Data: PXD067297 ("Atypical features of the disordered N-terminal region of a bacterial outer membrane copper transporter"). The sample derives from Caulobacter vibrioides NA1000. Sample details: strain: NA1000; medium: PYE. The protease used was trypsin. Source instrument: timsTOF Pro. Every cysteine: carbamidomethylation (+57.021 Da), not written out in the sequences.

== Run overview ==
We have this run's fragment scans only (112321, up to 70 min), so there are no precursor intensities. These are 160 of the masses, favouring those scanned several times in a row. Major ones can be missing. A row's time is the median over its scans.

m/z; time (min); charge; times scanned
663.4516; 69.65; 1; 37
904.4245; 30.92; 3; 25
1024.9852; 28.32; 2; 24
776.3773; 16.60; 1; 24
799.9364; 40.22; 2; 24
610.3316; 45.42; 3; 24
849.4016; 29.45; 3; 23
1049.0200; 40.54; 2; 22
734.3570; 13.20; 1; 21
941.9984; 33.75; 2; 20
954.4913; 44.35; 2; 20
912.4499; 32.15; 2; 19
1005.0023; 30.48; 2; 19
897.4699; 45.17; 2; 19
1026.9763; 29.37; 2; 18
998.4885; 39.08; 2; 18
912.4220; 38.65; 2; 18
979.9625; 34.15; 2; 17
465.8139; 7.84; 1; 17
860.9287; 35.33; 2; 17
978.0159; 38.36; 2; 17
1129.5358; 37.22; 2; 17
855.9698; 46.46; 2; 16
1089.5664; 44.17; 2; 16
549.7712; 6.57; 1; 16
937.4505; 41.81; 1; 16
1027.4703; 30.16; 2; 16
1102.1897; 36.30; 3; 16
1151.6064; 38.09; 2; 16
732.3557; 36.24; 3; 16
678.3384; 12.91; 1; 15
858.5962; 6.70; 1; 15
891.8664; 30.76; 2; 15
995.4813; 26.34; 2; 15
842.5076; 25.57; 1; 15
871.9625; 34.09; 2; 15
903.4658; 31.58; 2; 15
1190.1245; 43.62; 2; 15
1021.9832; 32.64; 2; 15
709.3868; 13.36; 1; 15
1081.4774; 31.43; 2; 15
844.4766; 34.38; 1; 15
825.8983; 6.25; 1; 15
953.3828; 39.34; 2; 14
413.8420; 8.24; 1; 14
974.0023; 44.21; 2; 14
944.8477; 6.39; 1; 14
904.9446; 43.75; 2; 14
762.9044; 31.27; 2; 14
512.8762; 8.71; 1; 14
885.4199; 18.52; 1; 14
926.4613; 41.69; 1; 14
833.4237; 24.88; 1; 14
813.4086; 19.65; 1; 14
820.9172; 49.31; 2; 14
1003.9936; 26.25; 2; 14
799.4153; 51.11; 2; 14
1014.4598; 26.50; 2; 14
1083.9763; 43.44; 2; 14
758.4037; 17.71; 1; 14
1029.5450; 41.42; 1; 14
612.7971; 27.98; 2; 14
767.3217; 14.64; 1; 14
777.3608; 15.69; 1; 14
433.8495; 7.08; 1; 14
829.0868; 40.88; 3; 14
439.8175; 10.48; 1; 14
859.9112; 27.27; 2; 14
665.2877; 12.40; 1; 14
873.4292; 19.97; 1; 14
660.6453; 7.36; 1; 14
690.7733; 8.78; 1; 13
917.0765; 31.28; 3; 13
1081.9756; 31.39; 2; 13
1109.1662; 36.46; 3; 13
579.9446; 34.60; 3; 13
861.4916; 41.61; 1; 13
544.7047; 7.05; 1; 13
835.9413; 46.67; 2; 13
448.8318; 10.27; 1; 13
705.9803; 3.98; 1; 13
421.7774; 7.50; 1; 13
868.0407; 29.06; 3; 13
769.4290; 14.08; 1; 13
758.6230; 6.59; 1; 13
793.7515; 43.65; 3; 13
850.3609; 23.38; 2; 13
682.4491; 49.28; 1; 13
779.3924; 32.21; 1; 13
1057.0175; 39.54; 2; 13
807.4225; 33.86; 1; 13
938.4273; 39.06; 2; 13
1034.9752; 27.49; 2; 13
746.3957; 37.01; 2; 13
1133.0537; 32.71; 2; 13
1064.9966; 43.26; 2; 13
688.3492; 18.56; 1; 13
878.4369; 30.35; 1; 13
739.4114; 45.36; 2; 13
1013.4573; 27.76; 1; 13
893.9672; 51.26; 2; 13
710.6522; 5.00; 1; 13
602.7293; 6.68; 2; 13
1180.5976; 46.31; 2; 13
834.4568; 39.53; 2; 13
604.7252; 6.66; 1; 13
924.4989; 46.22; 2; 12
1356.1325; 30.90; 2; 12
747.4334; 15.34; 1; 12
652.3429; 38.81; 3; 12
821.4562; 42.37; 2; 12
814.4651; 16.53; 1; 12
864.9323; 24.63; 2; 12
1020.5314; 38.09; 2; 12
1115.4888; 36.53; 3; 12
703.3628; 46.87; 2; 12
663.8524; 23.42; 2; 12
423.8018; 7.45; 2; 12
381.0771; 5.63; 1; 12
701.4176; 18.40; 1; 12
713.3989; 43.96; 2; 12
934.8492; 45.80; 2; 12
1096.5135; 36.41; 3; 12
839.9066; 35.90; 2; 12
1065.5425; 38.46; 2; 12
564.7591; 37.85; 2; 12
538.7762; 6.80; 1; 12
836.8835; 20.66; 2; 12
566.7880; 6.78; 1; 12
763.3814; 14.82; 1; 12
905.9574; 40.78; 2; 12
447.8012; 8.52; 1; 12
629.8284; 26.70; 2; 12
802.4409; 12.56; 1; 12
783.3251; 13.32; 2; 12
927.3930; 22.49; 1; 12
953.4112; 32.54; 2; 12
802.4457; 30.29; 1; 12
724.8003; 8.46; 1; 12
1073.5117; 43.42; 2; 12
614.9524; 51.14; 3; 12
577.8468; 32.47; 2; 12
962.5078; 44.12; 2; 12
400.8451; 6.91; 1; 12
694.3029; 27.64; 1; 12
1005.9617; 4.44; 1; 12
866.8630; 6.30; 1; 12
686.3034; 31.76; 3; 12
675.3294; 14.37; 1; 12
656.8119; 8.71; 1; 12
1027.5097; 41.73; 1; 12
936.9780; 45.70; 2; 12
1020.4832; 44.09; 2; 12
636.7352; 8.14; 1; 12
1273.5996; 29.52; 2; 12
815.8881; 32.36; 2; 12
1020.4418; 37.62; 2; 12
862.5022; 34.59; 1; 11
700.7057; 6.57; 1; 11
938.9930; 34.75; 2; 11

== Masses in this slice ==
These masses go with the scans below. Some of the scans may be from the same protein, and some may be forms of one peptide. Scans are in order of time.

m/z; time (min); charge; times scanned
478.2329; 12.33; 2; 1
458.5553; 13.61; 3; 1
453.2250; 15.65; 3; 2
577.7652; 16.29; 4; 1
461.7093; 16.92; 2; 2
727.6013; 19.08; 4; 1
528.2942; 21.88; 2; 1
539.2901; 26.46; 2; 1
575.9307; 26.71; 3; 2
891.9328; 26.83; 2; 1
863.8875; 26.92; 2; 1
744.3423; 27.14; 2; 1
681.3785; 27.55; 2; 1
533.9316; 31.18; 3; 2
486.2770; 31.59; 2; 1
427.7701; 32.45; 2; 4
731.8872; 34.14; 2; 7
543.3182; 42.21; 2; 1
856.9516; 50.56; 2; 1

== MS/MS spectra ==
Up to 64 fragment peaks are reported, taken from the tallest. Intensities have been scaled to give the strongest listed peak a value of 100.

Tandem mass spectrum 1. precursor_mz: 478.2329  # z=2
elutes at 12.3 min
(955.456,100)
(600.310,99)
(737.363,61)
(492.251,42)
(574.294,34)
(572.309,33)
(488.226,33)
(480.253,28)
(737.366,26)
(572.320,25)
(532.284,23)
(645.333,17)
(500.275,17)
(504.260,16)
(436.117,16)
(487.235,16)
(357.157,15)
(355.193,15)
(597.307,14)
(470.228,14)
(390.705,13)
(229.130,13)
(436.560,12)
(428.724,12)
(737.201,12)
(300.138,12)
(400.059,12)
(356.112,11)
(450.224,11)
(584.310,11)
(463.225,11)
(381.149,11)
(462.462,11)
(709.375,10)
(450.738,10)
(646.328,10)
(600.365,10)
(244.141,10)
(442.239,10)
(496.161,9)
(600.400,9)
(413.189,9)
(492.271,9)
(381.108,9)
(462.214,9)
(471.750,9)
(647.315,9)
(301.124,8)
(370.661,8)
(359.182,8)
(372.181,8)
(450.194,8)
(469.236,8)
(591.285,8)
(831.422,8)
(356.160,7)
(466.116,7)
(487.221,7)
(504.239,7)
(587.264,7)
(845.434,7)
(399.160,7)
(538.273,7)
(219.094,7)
Candidate: SRDQIHAE
Confidence in the match: fairly confident, 95%
From: UrcA family protein (CCNA_03896, A0A0H3IA78)
Ion assignments: 219.094 y2 | 244.141 b2 | 356.160 y3 | 469.236 y4 | 487.221 b4 | 597.307 y5 | 600.310 b5 | 709.375 a6 | 737.366 b6 | 955.456 p

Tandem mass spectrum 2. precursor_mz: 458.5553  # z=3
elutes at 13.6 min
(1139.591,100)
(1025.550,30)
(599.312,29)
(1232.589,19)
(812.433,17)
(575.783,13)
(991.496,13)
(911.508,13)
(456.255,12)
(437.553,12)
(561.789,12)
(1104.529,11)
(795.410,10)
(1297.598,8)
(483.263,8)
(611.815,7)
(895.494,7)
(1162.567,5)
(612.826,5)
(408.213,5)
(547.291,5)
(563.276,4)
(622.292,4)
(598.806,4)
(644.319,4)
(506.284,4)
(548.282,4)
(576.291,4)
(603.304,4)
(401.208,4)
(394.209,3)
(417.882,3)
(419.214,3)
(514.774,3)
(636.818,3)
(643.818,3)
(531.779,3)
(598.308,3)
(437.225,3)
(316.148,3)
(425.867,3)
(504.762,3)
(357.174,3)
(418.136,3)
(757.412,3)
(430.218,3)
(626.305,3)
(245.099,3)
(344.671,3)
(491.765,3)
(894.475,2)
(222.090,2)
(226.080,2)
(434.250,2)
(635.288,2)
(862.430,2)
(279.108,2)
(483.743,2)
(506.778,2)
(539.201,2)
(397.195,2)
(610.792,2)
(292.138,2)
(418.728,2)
Candidate: SM(ox)NNVGRPTRPE
Confidence in the match: confident, 99%
From: Probable glycine dehydrogenase (decarboxylating) subunit 2 (gcvPB, A0A0H3CCC5)
Ion assignments: 401.208 y3 | 437.225 p-64^3 | 456.255 y8^2 | 504.762 y9-17^2 | 561.789 y10-17^2 | 599.312 y5 | 611.815 y11-64^2 | 643.818 y11^2 | 644.319 y11^2 iso1 | 795.410 y7-17 | 812.433 y7 | 894.475 y8-17 | 911.508 y8 | 1025.550 y9 | 1139.591 y10

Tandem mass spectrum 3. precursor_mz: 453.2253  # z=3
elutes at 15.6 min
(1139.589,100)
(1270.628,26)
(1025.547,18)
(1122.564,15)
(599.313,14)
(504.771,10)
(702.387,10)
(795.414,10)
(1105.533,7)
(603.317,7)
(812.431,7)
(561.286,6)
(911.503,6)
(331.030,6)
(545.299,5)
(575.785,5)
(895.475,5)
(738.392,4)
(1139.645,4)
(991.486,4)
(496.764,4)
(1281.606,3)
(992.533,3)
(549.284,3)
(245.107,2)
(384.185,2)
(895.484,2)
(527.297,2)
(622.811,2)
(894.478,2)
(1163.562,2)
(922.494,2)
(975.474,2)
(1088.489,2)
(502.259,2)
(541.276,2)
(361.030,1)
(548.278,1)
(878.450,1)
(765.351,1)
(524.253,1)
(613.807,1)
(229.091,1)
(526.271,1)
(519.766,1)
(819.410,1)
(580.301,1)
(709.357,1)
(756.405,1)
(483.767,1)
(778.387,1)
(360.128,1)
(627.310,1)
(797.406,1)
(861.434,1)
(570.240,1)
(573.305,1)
Against scan 2, the neutral mass is about 15.99 Da lighter. Shared peaks include that scan's y5, y7, y8, y9 and y10.
Candidate: SMNNVGRPTRPE
Confidence in the match: confident, 99%
From: Probable glycine dehydrogenase (decarboxylating) subunit 2 (gcvPB, A0A0H3CCC5)
Ion assignments: 229.091 int. NN | 384.185 y3-17 | 502.259 y4 | 548.278 b10-18^2 | 599.313 y5 | 627.310 y11-17^2 | 738.392 y6-17 | 795.414 y7-17 | 812.431 y7 | 894.478 y8-17 | 895.484 y8-17 iso1 | 911.503 y8 | 1025.547 y9 | 1122.564 y10-17 | 1139.589 y10 | 1270.628 y11

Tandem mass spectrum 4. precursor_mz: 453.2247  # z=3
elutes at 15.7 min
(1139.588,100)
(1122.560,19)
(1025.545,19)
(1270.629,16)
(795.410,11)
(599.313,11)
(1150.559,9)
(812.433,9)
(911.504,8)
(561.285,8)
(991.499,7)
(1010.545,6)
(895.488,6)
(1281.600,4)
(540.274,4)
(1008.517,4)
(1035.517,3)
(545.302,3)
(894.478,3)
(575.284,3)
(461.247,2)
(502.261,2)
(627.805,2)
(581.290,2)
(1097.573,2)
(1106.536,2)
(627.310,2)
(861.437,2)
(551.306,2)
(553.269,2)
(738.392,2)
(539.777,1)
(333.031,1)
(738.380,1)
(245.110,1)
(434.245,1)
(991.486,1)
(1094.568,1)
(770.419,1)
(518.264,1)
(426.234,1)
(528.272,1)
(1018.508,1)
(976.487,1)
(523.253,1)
Same precursor as scan 3 and at about the same time. Shared peaks include that scan's y4, y5, y7, y8, y9, y10 and y11.
Candidate: SMNNVGRPTRPE
Confidence in the match: confident, 99%
From: Probable glycine dehydrogenase (decarboxylating) subunit 2 (gcvPB, A0A0H3CCC5)
Ion assignments: 245.110 y2 | 502.261 y4 | 599.313 y5 | 627.310 y11-17^2 | 738.392 y6-17 | 795.410 y7-17 | 812.433 y7 | 894.478 y8-17 | 911.504 y8 | 1008.517 y9-17 | 1025.545 y9 | 1122.560 y10-17 | 1139.588 y10 | 1270.629 y11

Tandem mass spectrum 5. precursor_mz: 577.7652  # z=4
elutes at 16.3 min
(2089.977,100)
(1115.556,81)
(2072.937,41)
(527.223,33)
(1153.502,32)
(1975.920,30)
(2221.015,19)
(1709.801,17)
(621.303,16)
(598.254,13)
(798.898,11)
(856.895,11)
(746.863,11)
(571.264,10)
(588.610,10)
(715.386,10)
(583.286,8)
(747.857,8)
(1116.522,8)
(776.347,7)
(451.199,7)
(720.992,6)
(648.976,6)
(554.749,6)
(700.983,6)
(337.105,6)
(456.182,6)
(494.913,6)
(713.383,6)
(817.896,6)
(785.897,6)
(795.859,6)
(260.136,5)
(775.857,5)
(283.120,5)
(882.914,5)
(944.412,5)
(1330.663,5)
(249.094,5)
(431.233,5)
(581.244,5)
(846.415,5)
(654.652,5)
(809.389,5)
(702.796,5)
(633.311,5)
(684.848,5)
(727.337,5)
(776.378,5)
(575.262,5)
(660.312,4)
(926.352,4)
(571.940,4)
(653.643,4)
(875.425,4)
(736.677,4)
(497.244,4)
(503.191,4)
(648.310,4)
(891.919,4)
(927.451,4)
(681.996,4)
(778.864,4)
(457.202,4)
Compared with scan 3, this peptide measures about 950.38 Da heavier. Shifted by that mass: scan 3's y9 to 1975.920 (y19 here), y10 to 2089.977 (y20 here), y11 to 2221.015 (y21 here).
Candidate: SMNNVGRPTRPEAANDAANGHE
Confidence in the match: fairly confident, 85%
From: Probable glycine dehydrogenase (decarboxylating) subunit 2 (gcvPB, A0A0H3CCC5)
Ion assignments: 451.199 y13^3 | 456.182 y4 | 527.223 y5 | 598.254 y6 | 621.303 y18^3 | 720.992 b21^3 | 882.914 b17-17^2 | 1975.920 y19 | 2072.937 y20-17 | 2089.977 y20 | 2221.015 y21

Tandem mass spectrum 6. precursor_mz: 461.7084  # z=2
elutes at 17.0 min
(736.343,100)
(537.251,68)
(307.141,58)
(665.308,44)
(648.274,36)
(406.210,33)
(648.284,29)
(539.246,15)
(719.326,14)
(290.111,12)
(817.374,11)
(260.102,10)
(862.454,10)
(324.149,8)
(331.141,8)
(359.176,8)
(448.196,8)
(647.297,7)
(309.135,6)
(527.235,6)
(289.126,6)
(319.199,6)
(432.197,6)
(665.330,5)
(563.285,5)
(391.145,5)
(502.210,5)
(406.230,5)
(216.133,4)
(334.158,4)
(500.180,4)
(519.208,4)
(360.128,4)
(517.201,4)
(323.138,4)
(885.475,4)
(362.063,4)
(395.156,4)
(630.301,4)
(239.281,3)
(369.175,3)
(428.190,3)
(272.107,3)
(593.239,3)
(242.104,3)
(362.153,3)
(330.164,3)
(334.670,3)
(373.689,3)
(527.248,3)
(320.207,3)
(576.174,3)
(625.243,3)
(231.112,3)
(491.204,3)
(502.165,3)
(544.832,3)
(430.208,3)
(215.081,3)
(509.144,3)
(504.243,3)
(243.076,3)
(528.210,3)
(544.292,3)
Candidate: DAAQMVCK
Confidence in the match: confident, 99%
From: UrcA family protein (CCNA_03896, A0A0H3IA78)
Ion assignments: 260.102 int. QM | 290.111 y2-17 | 307.141 y2 | 331.141 int. AQM | 391.145 int. MVC | 406.210 y3 | 430.208 int. AQMV | 500.180 b5-17 | 517.201 b5 | 537.251 y4 | 648.284 y5-17 | 665.308 y5 | 719.326 y6-17 | 736.343 y6

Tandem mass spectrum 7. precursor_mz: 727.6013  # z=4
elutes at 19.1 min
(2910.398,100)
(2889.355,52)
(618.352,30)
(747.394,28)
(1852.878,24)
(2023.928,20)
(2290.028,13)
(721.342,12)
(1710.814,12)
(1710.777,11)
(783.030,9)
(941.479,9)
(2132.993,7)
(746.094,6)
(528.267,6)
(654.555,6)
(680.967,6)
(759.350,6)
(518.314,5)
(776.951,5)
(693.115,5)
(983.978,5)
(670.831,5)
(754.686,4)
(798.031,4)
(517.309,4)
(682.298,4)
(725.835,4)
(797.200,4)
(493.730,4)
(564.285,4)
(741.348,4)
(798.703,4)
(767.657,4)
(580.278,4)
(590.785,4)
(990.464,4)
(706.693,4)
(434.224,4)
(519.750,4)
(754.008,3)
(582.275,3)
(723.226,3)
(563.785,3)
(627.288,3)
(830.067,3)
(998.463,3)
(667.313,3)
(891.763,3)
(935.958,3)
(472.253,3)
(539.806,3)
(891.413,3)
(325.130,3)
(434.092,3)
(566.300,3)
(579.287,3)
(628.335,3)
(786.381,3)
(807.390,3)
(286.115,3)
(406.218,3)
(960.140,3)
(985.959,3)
Candidate: SMNNVGRPTRPEAANDAANGHETLTGAR
Confidence in the match: fairly confident, 90%
From: Probable glycine dehydrogenase (decarboxylating) subunit 2 (gcvPB, A0A0H3CCC5)
Ion assignments: 434.224 y8-17^2 | 517.309 y5 | 519.750 y10-17^2 | 528.267 y10^2 | 563.785 y11^2 | 564.285 y11^2 iso1 | 590.785 y12-17^2 | 618.352 y6 | 741.348 b7-18 | 747.394 y7 | 759.350 b7 | 891.413 b17^2 | 941.479 y9 | 983.978 b19^2 | 1710.814 b16 | 1852.878 b18 | 2023.928 b20 | 2290.028 b22

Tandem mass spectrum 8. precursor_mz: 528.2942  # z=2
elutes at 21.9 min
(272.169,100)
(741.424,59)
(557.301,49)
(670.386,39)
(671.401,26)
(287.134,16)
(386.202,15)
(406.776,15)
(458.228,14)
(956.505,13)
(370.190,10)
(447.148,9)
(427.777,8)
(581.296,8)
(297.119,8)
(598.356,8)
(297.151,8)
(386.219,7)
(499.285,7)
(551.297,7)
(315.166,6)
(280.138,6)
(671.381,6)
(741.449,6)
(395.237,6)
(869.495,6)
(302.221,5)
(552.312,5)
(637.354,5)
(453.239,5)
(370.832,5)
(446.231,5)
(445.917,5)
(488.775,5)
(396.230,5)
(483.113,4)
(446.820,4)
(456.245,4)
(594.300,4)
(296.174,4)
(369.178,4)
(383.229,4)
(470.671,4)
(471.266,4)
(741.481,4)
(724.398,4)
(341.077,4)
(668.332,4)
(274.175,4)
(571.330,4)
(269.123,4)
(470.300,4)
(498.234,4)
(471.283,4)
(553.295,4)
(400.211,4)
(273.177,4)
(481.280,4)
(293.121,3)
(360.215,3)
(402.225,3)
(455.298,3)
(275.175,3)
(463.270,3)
Candidate: VSQALVADPR
Confidence in the match: confident, 99%
From: 2,5-dioxovalerate dehydrogenase (CCNA_02881, A0A0H3CBS0)
Ion assignments: 269.123 int. SQA-18 | 272.169 y2 | 287.134 int. SQA | 297.151 b3-18 | 315.166 b3 | 369.178 b4-17 | 386.202 b4 | 458.228 y4 | 481.280 b5-18 | 499.285 b5 | 557.301 y5 | 598.356 b6 | 670.386 y6 | 724.398 y7-17 | 741.424 y7 | 956.505 y9

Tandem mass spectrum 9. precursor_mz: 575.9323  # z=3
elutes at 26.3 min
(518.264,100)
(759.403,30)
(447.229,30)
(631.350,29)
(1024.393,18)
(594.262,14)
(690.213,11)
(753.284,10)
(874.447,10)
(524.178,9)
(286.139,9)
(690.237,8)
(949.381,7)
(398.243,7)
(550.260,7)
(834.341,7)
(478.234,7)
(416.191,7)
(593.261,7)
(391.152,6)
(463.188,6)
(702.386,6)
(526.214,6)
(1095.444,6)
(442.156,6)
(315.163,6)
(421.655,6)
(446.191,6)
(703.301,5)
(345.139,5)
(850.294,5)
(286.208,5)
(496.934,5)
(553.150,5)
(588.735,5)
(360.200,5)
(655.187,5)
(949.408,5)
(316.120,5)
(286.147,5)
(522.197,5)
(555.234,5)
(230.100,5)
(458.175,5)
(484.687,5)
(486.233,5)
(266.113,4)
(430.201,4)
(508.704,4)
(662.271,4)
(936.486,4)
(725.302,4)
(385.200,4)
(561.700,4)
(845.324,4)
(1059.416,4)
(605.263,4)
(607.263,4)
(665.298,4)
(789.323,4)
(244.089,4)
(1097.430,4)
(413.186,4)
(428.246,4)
Candidate: FTTQDCVDGAIASANR
Confidence in the match: confident, 99%
From: UrcA family protein (CCNA_03896, A0A0H3IA78)
Ion assignments: 345.139 int. TQD | 360.200 y3 | 430.201 y4-17 | 447.229 y4 | 478.234 b4 | 518.264 y5 | 593.261 b5 | 631.350 y6 | 702.386 y7 | 753.284 b6 | 759.403 y8 | 834.341 b7-18 | 874.447 y9 | 949.381 b8-18 | 1024.393 b9 | 1095.444 b10

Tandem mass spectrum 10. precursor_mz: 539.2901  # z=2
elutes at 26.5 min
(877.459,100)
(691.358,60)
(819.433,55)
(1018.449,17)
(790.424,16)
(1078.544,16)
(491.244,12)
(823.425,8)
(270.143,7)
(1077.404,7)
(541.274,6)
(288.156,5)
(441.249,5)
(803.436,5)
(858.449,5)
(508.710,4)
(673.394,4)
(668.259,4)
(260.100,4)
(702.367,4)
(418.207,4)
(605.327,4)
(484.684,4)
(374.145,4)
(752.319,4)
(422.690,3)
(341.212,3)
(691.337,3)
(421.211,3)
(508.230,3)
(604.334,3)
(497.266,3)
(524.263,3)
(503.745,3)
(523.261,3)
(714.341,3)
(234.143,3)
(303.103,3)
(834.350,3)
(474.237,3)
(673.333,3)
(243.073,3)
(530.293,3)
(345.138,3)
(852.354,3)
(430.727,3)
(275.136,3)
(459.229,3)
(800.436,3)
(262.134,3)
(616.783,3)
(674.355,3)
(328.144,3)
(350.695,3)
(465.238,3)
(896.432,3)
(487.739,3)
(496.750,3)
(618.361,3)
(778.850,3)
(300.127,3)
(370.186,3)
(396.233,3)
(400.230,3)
Candidate: SISVSLAGTDK
Confidence in the match: confident, 99%
From: Translocation and assembly module subunit TamA (CCNA_01675, A0A0H3C7Z3)
Ion assignments: 270.143 b3-18 | 288.156 b3 | 345.138 int. AGTD | 430.727 y9-17^2 | 491.244 y5 | 530.293 p-18^2 | 604.334 y6 | 691.358 y7 | 790.424 y8 | 877.459 y9

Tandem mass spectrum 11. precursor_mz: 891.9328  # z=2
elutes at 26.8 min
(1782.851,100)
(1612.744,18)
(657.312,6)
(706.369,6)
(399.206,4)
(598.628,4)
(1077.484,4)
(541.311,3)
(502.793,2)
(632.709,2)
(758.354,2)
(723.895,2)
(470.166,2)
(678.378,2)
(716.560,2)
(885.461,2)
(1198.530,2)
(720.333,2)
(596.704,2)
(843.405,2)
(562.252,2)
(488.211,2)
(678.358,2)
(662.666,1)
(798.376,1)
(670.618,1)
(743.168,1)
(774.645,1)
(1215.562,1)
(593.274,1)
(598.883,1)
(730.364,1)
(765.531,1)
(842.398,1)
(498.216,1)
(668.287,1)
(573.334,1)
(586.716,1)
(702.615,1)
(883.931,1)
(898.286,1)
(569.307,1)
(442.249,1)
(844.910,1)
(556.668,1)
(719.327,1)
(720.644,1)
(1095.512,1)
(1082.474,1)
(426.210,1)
Candidate: VAPAMVHGGPFPSTSDGR
Confidence in the match: fairly confident, 90%
From: 2,5-dioxovalerate dehydrogenase (CCNA_02881, A0A0H3CBS0)
Ion assignments: 399.206 int. PAMV | 541.311 a6 | 569.307 b6 | 657.312 y13^2 | 706.369 b7 | 719.327 y7 | 758.354 y15^2 | 798.376 y16-17^2 | 842.398 y17^2 | 1077.484 y11 | 1612.744 y16 | 1782.851 p

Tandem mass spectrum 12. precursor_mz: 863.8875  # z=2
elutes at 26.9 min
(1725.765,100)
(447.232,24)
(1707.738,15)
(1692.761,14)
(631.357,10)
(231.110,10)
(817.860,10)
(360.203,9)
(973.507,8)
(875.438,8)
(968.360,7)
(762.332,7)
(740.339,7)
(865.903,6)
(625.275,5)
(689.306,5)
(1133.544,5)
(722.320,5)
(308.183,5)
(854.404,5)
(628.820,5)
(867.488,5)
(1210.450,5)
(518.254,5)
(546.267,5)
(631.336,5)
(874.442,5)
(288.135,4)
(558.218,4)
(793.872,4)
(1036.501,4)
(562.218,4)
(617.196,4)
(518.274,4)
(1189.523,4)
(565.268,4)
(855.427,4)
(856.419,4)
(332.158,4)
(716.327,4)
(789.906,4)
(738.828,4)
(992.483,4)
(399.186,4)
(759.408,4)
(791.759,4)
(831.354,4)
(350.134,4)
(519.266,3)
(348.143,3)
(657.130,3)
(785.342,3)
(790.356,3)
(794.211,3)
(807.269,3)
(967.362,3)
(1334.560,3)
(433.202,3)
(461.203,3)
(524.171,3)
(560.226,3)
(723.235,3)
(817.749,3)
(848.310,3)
Compared with scan 9, the neutral mass is about 0.99 Da heavier. The peaks in common include that scan's y3, y4, y5, y6, y8 and y9.
Candidate: FTTQ(deam)DCVDGAIASANR
Confidence in the match: confident, 98%
From: UrcA family protein (CCNA_03896, A0A0H3IA78)
Ion assignments: 231.110 b2-18 | 332.158 b3-18 | 360.203 y3 | 447.232 y4 | 461.203 b4-18 | 518.274 y5 | 631.357 y6 | 689.306 y13^2 | 759.408 y8 | 790.356 y15^2 | 856.419 y9-18 | 874.442 y9 | 968.360 b8 | 973.507 y10 | 1133.544 y11

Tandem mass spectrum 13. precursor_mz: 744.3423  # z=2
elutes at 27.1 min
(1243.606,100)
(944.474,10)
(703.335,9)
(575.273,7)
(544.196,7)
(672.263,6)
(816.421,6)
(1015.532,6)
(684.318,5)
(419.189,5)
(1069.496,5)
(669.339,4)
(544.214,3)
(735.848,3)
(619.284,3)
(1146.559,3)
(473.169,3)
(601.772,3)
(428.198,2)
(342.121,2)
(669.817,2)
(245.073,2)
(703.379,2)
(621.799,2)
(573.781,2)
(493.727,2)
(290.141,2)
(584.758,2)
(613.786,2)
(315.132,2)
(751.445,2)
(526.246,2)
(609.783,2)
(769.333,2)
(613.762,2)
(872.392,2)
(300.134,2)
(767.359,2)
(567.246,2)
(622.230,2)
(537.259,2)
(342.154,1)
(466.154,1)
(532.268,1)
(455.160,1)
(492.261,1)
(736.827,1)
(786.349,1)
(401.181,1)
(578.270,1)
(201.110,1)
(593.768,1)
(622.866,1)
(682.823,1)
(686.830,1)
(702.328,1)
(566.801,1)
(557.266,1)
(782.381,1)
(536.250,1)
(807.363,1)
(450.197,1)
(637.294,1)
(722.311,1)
Candidate: DEPMAQIQGVEDR
Confidence in the match: confident, 99%
From: Translocation and assembly module subunit TamA (CCNA_01675, A0A0H3C7Z3)
Ion assignments: 245.073 b2 | 290.141 y2 | 300.134 int. PMA | 401.181 y3-18 | 419.189 y3 | 428.198 int. PMAQ | 455.160 b4-18 | 473.169 b4 | 544.214 b5 | 557.266 y5-18 | 573.781 y10^2 | 575.273 y5 | 613.786 y11-17^2 | 669.339 int. PMAQIQ | 672.263 b6 | 686.830 y12^2 | 703.335 y6 | 816.421 y7 | 944.474 y8 | 1015.532 y9 | 1069.496 b10 | 1146.559 y10 | 1243.606 y11

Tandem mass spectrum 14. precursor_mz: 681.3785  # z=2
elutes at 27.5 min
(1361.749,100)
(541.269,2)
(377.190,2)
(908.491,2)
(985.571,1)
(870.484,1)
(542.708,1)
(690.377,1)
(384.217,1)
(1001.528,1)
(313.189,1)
Candidate: GYRPVVVTLSDR
Confidence in the match: fairly confident, 85%
From: Translocation and assembly module subunit TamA (CCNA_01675, A0A0H3C7Z3)
Ion assignments: 377.190 b3 | 690.377 y6 | 985.571 b9 | 1361.749 p

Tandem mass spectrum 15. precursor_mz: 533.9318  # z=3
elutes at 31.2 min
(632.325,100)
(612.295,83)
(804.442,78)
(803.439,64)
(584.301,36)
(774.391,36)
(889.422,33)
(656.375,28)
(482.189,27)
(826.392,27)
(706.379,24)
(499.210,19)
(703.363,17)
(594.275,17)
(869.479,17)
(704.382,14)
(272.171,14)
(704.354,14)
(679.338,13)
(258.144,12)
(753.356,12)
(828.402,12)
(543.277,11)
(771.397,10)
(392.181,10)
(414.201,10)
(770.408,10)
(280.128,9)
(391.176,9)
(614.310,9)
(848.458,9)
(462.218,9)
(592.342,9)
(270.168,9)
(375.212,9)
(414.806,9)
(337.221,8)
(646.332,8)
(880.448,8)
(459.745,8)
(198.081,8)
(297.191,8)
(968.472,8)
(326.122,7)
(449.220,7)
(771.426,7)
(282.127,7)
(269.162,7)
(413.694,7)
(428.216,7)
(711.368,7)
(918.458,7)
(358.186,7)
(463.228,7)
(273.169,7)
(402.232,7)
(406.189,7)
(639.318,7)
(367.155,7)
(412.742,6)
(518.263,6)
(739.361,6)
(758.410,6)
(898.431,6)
Candidate: VNDRFGHAAGDEALK
Confidence in the match: tentative, 60%
From: diguanylate cyclase (dgcA, A0A0H3CCZ8), if the peptide is right
Ion assignments: 413.694 b7^2 | 449.220 b8^2 | 614.310 b5-18 | 632.325 b5 | 703.363 y7 | 774.391 y8 | 826.392 b7 | 968.472 b9

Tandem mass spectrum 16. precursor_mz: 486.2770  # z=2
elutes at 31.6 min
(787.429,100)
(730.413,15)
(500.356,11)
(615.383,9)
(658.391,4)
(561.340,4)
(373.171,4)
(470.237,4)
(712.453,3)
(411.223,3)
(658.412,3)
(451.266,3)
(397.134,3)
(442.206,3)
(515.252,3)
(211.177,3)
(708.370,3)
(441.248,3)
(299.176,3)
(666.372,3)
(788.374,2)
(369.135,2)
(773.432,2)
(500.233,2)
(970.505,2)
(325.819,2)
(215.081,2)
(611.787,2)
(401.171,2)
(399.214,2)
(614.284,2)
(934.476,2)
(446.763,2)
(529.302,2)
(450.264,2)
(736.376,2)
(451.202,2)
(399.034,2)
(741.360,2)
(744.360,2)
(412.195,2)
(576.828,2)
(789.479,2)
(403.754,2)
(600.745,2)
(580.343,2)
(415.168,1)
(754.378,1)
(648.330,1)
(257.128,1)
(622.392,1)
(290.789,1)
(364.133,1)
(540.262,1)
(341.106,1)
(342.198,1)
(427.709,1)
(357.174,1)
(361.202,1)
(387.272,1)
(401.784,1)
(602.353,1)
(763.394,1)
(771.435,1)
Candidate: AIGDDLIVR
Confidence in the match: confident, 99%
From: 2,5-dioxovalerate dehydrogenase (CCNA_02881, A0A0H3CBS0)
Ion assignments: 357.174 b4 | 387.272 y3 | 500.356 y4 | 615.383 y5 | 730.413 y6 | 787.429 y7

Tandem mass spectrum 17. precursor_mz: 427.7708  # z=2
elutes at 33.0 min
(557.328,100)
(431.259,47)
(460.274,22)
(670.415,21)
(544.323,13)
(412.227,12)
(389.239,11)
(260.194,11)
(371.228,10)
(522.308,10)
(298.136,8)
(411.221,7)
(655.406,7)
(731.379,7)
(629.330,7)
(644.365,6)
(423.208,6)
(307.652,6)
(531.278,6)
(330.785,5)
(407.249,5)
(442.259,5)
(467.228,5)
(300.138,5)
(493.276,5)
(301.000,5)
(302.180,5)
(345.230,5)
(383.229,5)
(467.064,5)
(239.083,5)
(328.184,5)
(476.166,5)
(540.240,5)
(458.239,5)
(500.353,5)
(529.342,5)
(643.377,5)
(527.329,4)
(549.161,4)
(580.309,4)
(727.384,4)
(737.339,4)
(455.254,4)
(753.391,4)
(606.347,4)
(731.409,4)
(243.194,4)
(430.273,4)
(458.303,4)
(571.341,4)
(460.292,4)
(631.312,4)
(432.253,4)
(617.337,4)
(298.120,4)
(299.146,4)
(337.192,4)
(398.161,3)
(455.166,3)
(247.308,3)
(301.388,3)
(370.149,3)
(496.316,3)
Candidate: ALLPAELK
Confidence in the match: confident, 99%
From: 2,5-dioxovalerate dehydrogenase (CCNA_02881, A0A0H3CBS0)
Ion assignments: 260.194 y2 | 298.136 int. PAE | 371.228 y3-18 | 389.239 y3 | 411.221 int. LPAE | 442.259 y4-18 | 460.274 y4 | 557.328 y5 | 670.415 y6

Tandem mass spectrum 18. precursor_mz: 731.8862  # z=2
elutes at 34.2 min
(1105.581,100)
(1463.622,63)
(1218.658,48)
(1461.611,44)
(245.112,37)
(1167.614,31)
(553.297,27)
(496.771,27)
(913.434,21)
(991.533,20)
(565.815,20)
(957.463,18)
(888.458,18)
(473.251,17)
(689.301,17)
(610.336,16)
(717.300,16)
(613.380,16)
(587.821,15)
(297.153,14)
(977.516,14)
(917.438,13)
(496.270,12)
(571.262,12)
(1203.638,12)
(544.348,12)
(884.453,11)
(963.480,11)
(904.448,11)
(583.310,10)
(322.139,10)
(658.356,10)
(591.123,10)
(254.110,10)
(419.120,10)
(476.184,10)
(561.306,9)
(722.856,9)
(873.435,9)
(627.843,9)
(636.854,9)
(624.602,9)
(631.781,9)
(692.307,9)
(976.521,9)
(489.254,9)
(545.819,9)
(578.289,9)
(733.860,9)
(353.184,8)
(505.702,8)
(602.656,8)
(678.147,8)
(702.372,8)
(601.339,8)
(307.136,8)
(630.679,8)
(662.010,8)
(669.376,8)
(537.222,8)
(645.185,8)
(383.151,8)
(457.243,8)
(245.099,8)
Candidate: FLRPVSYQNLPE
Confidence in the match: leaning, 70%
From: 2,5-dioxovalerate dehydrogenase (CCNA_02881, A0A0H3CBS0), if the peptide is right
Ion assignments: 245.112 y2 | 496.270 b8^2 | 553.297 b9^2 | 613.380 b5 | 658.356 b11^2 | 991.533 b8 | 1105.581 b9 | 1218.658 b10

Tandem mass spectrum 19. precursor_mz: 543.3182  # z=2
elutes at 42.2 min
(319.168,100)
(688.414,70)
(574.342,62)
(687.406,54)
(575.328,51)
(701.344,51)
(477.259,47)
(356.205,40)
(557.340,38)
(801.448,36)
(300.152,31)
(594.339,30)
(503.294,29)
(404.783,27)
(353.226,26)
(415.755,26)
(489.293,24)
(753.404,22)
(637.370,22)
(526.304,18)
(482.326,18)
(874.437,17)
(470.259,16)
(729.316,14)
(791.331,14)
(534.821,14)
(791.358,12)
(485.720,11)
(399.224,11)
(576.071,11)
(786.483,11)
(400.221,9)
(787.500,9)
Candidate: ADLVLAALGSR
Confidence in the match: confident, 99%
From: GGDEF/EAL phosphodiesterase PdeA (pdeA, A0A0H3CDG5)
Ion assignments: 300.152 b3 | 319.168 y3 | 399.224 b4 | 503.294 y5 | 574.342 y6 | 687.406 y7 | 786.483 y8

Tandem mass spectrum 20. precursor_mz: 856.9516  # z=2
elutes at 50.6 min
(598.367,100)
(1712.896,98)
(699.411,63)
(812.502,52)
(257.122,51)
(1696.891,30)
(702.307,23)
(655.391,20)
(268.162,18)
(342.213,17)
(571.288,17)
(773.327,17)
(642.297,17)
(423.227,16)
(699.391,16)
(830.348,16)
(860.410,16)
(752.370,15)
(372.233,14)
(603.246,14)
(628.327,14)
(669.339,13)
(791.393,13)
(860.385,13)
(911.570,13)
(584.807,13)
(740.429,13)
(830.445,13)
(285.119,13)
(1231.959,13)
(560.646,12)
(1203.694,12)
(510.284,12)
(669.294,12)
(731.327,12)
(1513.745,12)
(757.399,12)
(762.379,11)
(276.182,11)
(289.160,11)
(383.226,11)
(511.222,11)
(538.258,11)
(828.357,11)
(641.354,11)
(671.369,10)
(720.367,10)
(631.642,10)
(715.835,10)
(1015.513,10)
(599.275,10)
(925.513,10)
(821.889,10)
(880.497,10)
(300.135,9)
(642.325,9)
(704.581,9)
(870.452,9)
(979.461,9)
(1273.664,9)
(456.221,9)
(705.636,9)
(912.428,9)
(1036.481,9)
Candidate: AQGLADMDVLTPVLNR
Confidence in the match: fairly confident, 90%
From: diguanylate cyclase (dgcA, A0A0H3CCZ8)
Ion assignments: 257.122 b3 | 289.160 y2 | 423.227 b5-18 | 538.258 b6-18 | 598.367 y5 | 628.327 y11-17^2 | 669.294 b7-18 | 699.411 y6 | 720.367 y13-17^2 | 757.399 y14^2 | 812.502 y7 | 911.570 y8 | 1712.896 p

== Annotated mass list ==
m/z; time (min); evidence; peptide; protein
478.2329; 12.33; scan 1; SRDQIHAE; UrcA family protein (A0A0H3IA78)
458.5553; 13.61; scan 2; SM(ox)NNVGRPTRPE; gcvPB
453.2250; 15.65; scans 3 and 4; SMNNVGRPTRPE; gcvPB
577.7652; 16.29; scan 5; SMNNVGRPTRPEAANDAANGHE; gcvPB
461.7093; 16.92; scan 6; DAAQMVCK; UrcA family protein (A0A0H3IA78)
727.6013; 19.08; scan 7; SMNNVGRPTRPEAANDAANGHETLTGAR; gcvPB
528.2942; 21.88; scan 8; VSQALVADPR; 2,5-dioxovalerate dehydrogenase (A0A0H3CBS0)
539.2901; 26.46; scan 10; SISVSLAGTDK; Translocation and assembly module subunit TamA (A0A0H3C7Z3)
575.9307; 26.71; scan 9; FTTQDCVDGAIASANR; UrcA family protein (A0A0H3IA78)
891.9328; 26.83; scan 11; VAPAMVHGGPFPSTSDGR; 2,5-dioxovalerate dehydrogenase (A0A0H3CBS0)
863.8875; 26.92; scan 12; FTTQ(deam)DCVDGAIASANR; UrcA family protein (A0A0H3IA78)
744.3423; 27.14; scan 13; DEPMAQIQGVEDR; Translocation and assembly module subunit TamA (A0A0H3C7Z3)
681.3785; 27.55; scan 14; GYRPVVVTLSDR; Translocation and assembly module subunit TamA (A0A0H3C7Z3)
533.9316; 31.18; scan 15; VNDRFGHAAGDEALK (uncertain); dgcA, if the peptide is right
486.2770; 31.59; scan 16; AIGDDLIVR; 2,5-dioxovalerate dehydrogenase (A0A0H3CBS0)
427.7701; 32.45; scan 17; ALLPAELK; 2,5-dioxovalerate dehydrogenase (A0A0H3CBS0)
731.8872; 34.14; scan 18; FLRPVSYQNLPE (uncertain); 2,5-dioxovalerate dehydrogenase (A0A0H3CBS0), if the peptide is right
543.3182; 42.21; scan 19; ADLVLAALGSR; pdeA
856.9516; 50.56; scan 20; AQGLADMDVLTPVLNR; dgcA

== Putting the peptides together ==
- Scans 1, 6, 9 and 12: 3 peptides of UrcA family protein (CCNA_03896, A0A0H3IA78). These scans cover residues 59-74, 105-112 and 115-122 of its 155 residues.
- Scans 2, 3, 4, 5 and 7: 3 peptides of Probable glycine dehydrogenase (decarboxylating) subunit 2 (gcvPB, A0A0H3CCC5). These scans cover residues 2-29 of its 526 residues.
- Scans 8, 11, 16 and 17: 4 peptides of 2,5-dioxovalerate dehydrogenase (CCNA_02881, A0A0H3CBS0). These scans cover residues 80-88, 225-234, 462-479 and 503-510 of its 528 residues. Scan 18 may belong here too.
- Scans 10, 13 and 14: 3 peptides of Translocation and assembly module subunit TamA (CCNA_01675, A0A0H3C7Z3). These scans cover residues 24-36, 242-252 and 257-268 of its 594 residues.